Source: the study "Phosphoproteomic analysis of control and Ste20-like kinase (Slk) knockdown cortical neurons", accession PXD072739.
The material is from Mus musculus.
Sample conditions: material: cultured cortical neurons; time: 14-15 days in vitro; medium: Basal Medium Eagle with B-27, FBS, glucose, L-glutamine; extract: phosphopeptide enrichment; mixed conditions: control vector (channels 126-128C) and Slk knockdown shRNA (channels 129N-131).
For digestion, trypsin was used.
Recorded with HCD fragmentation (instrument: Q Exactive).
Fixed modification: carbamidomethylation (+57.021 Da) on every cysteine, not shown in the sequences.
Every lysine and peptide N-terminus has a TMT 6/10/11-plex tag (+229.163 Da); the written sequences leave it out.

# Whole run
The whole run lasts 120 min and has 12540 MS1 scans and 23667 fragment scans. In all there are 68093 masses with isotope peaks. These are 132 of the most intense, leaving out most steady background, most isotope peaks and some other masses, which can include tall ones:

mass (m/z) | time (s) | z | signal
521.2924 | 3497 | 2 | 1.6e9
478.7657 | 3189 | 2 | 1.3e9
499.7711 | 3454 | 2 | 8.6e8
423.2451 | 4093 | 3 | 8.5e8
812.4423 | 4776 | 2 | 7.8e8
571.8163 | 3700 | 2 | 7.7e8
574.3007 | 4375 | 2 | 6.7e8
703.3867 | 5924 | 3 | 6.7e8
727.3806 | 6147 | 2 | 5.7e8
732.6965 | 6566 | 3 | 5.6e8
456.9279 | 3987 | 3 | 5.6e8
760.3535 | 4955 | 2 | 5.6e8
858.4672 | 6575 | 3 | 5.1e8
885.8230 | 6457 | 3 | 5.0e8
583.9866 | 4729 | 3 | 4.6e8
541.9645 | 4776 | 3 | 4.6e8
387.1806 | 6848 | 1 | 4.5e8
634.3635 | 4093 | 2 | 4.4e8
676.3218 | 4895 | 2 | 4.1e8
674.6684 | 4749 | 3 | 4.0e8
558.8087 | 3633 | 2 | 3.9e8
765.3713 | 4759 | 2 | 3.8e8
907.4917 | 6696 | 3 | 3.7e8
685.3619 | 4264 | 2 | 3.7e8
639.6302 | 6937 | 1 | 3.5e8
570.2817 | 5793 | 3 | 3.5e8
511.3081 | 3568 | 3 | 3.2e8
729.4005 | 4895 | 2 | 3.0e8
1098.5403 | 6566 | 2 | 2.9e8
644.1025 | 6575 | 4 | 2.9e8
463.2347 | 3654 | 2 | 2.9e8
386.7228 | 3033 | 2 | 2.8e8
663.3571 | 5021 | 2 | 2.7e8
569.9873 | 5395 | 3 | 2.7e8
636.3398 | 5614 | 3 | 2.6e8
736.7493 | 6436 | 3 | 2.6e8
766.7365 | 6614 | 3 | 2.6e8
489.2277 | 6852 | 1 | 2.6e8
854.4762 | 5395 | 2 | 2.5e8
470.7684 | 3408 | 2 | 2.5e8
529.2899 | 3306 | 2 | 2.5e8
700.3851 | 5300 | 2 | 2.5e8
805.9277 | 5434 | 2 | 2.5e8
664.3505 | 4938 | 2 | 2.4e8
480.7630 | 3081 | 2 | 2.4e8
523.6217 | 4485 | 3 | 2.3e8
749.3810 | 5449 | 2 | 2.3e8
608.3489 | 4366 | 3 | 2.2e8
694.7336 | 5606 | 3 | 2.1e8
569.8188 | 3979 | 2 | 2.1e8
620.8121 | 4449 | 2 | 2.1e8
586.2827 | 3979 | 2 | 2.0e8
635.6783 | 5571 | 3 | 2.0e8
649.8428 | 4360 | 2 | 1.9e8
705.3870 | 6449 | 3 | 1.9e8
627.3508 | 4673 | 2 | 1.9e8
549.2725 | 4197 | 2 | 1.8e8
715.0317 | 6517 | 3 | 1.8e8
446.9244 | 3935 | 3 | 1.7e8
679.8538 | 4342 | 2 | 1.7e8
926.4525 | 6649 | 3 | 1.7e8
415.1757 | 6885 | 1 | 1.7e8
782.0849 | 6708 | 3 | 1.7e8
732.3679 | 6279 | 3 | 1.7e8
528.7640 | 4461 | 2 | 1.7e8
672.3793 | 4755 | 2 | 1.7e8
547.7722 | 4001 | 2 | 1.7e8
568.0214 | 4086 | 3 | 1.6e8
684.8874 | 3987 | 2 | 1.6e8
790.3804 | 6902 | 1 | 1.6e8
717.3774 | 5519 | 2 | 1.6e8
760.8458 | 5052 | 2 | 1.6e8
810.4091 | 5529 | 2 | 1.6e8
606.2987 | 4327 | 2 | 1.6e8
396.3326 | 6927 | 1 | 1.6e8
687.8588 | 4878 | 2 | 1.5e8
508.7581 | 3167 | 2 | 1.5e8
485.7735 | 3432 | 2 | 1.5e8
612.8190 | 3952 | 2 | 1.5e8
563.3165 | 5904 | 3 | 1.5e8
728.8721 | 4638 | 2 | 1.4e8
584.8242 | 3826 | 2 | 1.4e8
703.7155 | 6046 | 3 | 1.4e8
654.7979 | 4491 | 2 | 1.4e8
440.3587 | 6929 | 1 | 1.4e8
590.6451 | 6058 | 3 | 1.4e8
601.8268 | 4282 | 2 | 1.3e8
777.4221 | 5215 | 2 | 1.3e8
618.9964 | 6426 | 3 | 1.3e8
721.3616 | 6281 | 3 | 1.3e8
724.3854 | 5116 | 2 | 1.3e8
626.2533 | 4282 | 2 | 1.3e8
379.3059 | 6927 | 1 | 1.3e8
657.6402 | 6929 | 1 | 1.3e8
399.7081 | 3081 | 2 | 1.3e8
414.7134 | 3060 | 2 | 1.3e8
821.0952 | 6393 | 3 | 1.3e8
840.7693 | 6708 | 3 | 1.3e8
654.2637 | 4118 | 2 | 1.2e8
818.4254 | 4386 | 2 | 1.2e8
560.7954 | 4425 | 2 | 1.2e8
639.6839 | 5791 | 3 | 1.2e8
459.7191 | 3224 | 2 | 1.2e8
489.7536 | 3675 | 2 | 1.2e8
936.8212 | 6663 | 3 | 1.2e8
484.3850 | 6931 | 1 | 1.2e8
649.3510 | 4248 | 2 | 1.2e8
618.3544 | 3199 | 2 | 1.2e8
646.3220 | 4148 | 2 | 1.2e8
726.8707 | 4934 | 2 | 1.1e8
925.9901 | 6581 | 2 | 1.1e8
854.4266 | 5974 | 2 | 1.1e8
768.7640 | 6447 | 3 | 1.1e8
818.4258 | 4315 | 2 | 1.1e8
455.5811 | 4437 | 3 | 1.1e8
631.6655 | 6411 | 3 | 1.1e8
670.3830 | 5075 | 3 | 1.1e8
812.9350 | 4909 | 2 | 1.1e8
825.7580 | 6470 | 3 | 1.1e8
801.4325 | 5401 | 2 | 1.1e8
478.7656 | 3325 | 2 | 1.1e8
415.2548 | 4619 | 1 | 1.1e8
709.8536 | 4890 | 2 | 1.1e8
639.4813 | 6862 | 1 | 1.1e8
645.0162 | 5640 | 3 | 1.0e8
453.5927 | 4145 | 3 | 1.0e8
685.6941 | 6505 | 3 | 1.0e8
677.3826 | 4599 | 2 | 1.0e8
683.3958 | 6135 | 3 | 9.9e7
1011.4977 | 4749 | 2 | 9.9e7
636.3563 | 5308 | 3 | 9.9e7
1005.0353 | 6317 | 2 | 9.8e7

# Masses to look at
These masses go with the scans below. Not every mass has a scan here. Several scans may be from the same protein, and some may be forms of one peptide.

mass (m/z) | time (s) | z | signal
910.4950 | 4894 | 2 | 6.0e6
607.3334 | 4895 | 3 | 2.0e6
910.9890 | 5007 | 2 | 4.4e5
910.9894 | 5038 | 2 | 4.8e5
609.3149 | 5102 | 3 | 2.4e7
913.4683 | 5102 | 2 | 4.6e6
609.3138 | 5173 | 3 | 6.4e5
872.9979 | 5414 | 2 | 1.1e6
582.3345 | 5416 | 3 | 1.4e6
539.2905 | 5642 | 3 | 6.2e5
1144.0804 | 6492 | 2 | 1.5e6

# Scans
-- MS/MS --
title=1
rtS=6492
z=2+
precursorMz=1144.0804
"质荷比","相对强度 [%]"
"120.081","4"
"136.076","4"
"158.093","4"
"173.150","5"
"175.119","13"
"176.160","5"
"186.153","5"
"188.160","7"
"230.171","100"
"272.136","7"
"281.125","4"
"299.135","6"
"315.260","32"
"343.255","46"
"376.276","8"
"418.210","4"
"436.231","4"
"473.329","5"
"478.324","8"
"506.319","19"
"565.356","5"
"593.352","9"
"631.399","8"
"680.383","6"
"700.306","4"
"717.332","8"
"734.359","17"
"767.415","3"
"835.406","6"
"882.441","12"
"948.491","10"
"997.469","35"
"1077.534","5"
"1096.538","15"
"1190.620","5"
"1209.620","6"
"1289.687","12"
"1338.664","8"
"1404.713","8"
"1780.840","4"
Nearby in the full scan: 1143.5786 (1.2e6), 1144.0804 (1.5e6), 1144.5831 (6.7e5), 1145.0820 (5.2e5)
Annotated peaks: cleaved tag 230.171, b1 343.255, a1 315.260, b2 506.319, y1 175.119, y12-H2O 1404.713, a2 478.324, imm F 120.081, imm Y 136.076, y1-NH3 158.093, y15 1780.840
Best candidate: IYNEDVSFLSVNHNYSR isolated at M+1
Reliability: toss-up

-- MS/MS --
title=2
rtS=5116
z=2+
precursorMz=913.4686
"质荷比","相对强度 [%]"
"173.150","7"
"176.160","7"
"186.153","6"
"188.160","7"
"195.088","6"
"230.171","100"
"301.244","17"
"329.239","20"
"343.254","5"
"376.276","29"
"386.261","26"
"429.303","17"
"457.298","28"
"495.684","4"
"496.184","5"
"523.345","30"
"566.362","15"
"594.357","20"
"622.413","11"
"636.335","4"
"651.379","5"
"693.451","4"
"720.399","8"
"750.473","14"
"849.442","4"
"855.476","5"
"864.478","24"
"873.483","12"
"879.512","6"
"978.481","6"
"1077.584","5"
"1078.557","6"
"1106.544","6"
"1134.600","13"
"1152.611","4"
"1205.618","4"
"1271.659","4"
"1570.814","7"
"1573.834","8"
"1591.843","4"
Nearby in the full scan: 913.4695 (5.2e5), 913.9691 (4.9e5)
Annotated peaks: cleaved tag 230.171, y2 523.345, y1 376.276, b3 457.298, b2 386.261, parent-H3PO4 2+ 864.478, b4 594.357, b1 329.239, a3 429.303, a1 301.244, a4 566.362, y5 750.473, y9-H3PO4 1134.600, y3 622.413, b6-H3PO4 720.399, int(HG) 195.088, b10-H3PO4 1106.544, y6 879.512, b8-H3PO4 978.481, y8-H3PO4 1077.584, b5 651.379, y4 693.451, b7-H3PO4 849.442, y10-H3PO4 1271.659, y10-H3PO4 2+ 636.335, b11-H3PO4 1205.618
Best candidate: VGAHGS[+79.9663]EEGAVFK
Reliability: near certain

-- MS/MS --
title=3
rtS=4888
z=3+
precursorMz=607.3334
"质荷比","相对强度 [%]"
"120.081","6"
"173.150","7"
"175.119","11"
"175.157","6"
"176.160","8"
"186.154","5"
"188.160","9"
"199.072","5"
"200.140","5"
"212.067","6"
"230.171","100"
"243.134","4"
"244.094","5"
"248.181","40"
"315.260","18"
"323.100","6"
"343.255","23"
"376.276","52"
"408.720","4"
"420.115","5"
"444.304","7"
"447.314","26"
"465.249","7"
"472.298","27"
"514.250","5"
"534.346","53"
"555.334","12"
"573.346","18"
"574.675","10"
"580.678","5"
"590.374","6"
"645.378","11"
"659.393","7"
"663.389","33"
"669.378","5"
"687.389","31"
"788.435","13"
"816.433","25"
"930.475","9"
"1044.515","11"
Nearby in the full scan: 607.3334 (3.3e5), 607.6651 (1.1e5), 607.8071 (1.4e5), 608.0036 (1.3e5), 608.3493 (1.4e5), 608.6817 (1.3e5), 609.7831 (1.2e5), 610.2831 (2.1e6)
Annotated peaks: cleaved tag 230.171, y3 534.346, y1 376.276, y4 663.389, b4 687.389, b2 472.298, y2 447.314, b5 816.433, b1 343.255, b3 573.346, a1 315.260, a5 788.435, b3-H2O 555.334, b7 1044.515, y4-H2O 645.378, b6 930.475, a4 659.393, a2 444.304, int(NE) 244.094, b4-H2O 669.378, int(LE) 243.134
Best candidate: IETNENNLESAK
Reliability: near certain

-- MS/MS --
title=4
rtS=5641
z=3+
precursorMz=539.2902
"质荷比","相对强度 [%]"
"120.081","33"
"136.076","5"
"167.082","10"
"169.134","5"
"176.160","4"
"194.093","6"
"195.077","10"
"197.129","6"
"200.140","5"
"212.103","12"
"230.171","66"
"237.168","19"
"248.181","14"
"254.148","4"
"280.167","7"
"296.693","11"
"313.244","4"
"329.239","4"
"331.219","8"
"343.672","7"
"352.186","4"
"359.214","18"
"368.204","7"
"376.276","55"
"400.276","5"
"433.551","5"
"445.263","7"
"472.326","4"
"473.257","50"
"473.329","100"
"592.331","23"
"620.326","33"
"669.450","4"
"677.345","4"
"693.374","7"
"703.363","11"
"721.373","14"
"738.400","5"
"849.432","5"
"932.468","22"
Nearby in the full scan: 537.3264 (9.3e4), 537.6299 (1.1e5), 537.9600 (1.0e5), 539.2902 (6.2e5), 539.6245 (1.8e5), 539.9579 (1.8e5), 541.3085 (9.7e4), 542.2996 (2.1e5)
Annotated peaks: y2 473.329, cleaved tag 230.171, y1 376.276, b2 473.257, imm F 120.081, b3 620.326, a3 592.331, b6-H3PO4 932.468, y2 2+ 237.168, b1 359.214, b4 721.373, b4-H2O 703.363, a1 331.219, a4 693.374, a2 445.263, b5 849.432, y4-H3PO4 669.450
Best candidate: ENFTQT[+79.9663]LPK
Reliability: near certain

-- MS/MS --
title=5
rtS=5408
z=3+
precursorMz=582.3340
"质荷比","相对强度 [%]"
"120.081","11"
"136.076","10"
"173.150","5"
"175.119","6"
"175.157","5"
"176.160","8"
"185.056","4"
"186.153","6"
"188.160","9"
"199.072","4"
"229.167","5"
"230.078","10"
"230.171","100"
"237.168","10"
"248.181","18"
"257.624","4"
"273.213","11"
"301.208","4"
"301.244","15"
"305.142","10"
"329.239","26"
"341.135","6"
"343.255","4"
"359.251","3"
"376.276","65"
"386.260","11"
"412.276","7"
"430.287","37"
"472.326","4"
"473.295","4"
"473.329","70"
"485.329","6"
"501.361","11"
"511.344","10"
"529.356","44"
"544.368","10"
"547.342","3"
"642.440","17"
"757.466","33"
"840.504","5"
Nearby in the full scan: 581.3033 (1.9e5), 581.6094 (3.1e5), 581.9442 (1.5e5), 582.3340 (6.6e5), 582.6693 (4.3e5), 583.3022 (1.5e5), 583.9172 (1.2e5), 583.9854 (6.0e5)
Annotated peaks: cleaved tag 230.171, y2 473.329, y1 376.276, b3 529.356, b2 430.287, b5 757.466, b1 329.239, b4 642.440, a1 301.244, a3 501.361, y2 2+ 237.168, b3-H2O 511.344, y3 544.368, int(ND) 230.078, b2-H2O 412.276, b6-H2O 840.504, y1-NH3 359.251
Best candidate: VTVLDTNDNAPK
Reliability: near certain

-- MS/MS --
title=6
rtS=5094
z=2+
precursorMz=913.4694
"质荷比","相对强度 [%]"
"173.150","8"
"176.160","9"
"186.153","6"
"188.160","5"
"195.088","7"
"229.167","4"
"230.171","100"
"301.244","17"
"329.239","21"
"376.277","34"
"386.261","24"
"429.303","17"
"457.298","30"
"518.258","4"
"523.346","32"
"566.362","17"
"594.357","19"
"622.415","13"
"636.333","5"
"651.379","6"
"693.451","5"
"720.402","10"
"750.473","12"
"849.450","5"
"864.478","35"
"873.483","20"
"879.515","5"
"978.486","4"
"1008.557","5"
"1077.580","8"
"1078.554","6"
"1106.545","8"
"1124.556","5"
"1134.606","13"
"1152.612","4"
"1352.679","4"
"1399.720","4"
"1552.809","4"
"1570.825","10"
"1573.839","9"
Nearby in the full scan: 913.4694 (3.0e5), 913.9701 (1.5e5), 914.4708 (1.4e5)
The same precursor as scan 2 and at about the same time. Recurring here: that scan's b4, b5, y1, y2, y3, y4, y5 and y6.
Annotated peaks: cleaved tag 230.171, parent-H3PO4 2+ 864.478, y1 376.277, y2 523.346, b3 457.298, b2 386.261, b1 329.239, b4 594.357, a3 429.303, a4 566.362, a1 301.244, y3 622.415, y9-H3PO4 1134.606, y5 750.473, b6-H3PO4 720.402, y8-H3PO4 1077.580, b10-H3PO4 1106.545, int(HG) 195.088, b5 651.379, y6 879.515, b7-H3PO4 849.450, y10-H3PO4 2+ 636.333, y7 1008.557, y4 693.451, b9-H3PO4 2+ 518.258, b12-H3PO4 1352.679, y12-H3PO4 1399.720, b8-H3PO4 978.486
Best candidate: VGAHGS[+79.9663]EEGAVFK
Reliability: near certain

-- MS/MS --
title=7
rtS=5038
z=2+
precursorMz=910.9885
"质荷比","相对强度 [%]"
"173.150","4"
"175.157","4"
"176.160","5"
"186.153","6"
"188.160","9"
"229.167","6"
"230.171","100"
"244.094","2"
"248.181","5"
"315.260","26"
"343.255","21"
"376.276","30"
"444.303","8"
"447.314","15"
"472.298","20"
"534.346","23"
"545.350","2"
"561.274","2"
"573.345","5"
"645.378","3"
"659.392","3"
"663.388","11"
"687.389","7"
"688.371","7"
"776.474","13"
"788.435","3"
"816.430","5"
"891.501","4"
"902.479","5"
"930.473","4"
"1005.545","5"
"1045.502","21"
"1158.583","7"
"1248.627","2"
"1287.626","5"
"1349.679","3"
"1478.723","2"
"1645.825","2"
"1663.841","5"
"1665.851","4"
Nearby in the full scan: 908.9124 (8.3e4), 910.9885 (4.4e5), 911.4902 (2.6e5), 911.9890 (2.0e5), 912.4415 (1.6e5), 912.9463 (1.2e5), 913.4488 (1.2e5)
Compared with scan 3, this peptide measures about 0.98 Da heavier. Recurring here: scan 3's b3, b4, b5, b6, y1, y2, y3 and y4. Shifted by that mass: that scan's b7 to 1045.502.
Annotated peaks: cleaved tag 230.171, y1 376.276, a1 315.260, y3 534.346, b1 343.255, b7 1045.502, b2 472.298, y2 447.314, y5 776.474, y4 663.388, a2 444.303, b4 687.389, b8 1158.583, y7 1005.545, b5 816.430, parent-NH3 2+ 902.479, b3 573.345, b9 1287.626, b6 930.473, y6 891.501, a5 788.435, y4-H2O 645.378, a4 659.392, y10 1349.679, y11 1478.723, int(NE) 244.094, y9 1248.627, a3 545.350
Best candidate: IETNENN[+0.9840]LESAK
Reliability: near certain

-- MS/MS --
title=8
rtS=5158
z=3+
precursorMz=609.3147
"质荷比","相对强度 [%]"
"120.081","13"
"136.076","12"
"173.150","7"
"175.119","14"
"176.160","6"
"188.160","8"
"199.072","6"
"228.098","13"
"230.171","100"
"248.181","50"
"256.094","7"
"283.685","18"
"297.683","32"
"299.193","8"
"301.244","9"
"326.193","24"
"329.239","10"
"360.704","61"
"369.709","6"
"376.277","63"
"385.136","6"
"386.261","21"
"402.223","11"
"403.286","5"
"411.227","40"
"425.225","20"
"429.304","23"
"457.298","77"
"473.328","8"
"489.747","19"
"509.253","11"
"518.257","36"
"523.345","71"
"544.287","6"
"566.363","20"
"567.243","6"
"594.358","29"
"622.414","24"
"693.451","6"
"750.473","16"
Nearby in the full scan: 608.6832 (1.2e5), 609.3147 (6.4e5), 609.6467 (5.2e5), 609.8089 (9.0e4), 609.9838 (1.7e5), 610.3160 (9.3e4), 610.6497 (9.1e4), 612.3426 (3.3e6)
The same neutral mass as scan 2, in a different charge state. Shared peaks include scan 2's b2, b3, b4, y1, y2, y3, y4 and y5.
Annotated peaks: cleaved tag 230.171, b3 457.298, y2 523.345, y1 376.277, b6-H3PO4 2+ 360.704, b9-H3PO4 2+ 518.257, b4 2+ 297.683, b4 594.358, b5 2+ 326.193, y3 622.414, a3 429.304, b2 386.261, a4 566.363, b7-H3PO4 2+ 425.225, b8-H3PO4 2+ 489.747, y5 750.473, imm F 120.081, b1 329.239, a1 301.244, y4 693.451, b9 2+ 567.243
Best candidate: VGAHGS[+79.9663]EEGAVFK
Reliability: near certain

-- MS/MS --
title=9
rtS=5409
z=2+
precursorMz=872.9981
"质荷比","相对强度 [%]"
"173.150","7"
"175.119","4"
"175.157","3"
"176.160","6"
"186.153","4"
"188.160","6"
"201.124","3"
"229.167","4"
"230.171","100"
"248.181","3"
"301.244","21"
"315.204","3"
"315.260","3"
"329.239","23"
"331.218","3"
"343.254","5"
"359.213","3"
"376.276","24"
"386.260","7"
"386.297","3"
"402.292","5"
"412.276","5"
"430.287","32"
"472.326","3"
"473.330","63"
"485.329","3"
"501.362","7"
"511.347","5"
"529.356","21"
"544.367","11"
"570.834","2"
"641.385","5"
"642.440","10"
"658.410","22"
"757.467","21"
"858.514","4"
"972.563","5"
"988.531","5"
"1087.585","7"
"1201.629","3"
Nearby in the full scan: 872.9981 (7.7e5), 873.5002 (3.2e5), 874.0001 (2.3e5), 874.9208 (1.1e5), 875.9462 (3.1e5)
The same neutral mass as scan 5, at another charge and at about the same time. Recurring here: scan 5's b1, b2, b3, b4, b5, y1, y2 and y3.
Annotated peaks: cleaved tag 230.171, y2 473.330, b2 430.287, y1 376.276, b1 329.239, y4 658.410, b3 529.356, b5 757.467, a1 301.244, y3 544.367, b4 642.440, a3 501.362, b8 1087.585, a2 402.292, b3-H2O 511.347, y4-NH3 641.385, b2-H2O 412.276, y7 988.531, b7 972.563, b6 858.514, int(TV) 201.124, b9 1201.629
Best candidate: VTVLDTNDNAPK
Reliability: near certain

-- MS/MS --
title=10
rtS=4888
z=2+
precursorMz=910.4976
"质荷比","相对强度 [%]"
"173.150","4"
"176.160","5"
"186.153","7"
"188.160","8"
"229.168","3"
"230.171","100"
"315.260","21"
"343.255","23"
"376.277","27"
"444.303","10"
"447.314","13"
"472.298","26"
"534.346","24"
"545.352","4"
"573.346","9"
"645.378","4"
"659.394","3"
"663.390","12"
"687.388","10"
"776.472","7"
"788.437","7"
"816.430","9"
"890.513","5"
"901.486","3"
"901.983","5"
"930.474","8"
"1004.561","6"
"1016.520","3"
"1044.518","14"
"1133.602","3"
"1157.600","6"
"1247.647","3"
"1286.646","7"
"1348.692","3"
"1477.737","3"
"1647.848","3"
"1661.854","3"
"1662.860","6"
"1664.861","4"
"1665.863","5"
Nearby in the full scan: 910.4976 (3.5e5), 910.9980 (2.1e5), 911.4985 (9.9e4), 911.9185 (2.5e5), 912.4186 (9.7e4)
The same neutral mass as scan 3, in a different charge state and at about the same time. Recurring here: that scan's b4, b5, b6, b7, y1, y2, y3 and y4.
Annotated peaks: cleaved tag 230.171, y1 376.277, b2 472.298, y3 534.346, b1 343.255, a1 315.260, b7 1044.518, y2 447.314, y4 663.390, b4 687.388, a2 444.303, b5 816.430, b3 573.346, b6 930.474, a5 788.437, b9 1286.646, y5 776.472, y7 1004.561, b8 1157.600, y6 890.513, parent-NH3 2+ 901.983, y4-H2O 645.378, a3 545.352, a4 659.394, y11 1477.737, y9 1247.647, y10 1348.692, parent-H2O 2+ 901.486, y8 1133.602, a7 1016.520
Best candidate: IETNENNLESAK
Reliability: near certain

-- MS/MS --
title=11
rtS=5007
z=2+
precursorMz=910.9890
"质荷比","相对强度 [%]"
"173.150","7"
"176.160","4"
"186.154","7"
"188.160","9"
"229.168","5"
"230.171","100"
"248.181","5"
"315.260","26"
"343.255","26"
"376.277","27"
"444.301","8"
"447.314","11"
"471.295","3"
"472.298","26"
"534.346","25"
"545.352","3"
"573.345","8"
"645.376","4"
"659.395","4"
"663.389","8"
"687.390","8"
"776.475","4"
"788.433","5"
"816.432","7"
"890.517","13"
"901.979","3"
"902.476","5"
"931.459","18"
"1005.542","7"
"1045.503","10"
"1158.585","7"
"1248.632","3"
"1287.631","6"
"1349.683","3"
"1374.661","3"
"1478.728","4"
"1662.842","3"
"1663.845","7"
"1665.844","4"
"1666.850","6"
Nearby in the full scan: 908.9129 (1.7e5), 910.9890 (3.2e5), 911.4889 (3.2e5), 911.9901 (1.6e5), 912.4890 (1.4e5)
The same precursor as scan 7. A modification may sit on another residue here, which would move the fragments between the two sites. The peaks in common include scan 7's y2, y3, y4, y5, y7, y9, y10 and y11.
Annotated peaks: cleaved tag 230.171, y1 376.277, a1 315.260, b1 343.255, b2 472.298, y3 534.346, b6 931.459, y6 890.517, y2 447.314, b7 1045.503, y4 663.389, a2 444.301, b4 687.390, b3 573.345, b5 816.432, y7 1005.542, b8 1158.585, b9 1287.631, a5 788.433, parent-NH3 2+ 902.476, a4 659.395, y5 776.475, y4-H2O 645.376, y11 1478.728, b10 1374.661, parent-H2O 2+ 901.979, y10 1349.683, y9 1248.632, a3 545.352
Best candidate: IETNEN[+0.9840]NLESAK
Reliability: near certain

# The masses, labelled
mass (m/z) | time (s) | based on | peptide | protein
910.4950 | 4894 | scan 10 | IETNENNLESAK | Ckap4
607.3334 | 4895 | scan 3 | IETNENNLESAK | Ckap4
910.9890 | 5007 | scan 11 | IETNEN[+0.9840]NLESAK | Ckap4
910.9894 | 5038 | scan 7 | IETNENN[+0.9840]LESAK | Ckap4
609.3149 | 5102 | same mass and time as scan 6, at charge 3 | VGAHGS[+79.9663]EEGAVFK | Ckap4
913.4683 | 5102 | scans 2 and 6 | VGAHGS[+79.9663]EEGAVFK | Ckap4
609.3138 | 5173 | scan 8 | VGAHGS[+79.9663]EEGAVFK | Ckap4
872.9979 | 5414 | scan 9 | VTVLDTNDNAPK | Pcdh1
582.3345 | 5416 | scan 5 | VTVLDTNDNAPK | Pcdh1
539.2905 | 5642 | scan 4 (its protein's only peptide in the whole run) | ENFTQT[+79.9663]LPK | Fam171b (rests on one peptide)
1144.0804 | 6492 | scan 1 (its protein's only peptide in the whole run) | IYNEDVSFLSVNHNYSR isolated at M+1 (only a guess) | Fam171b, if the peptide is right (rests on one peptide)

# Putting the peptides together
- Scans 2, 3, 6, 7, 8, 10 and 11: 2 peptides of Cytoskeleton-associated protein 4 (Ckap4, Q8BMK4). These scans cover residues 362-374 and 540-551 of its 575 residues.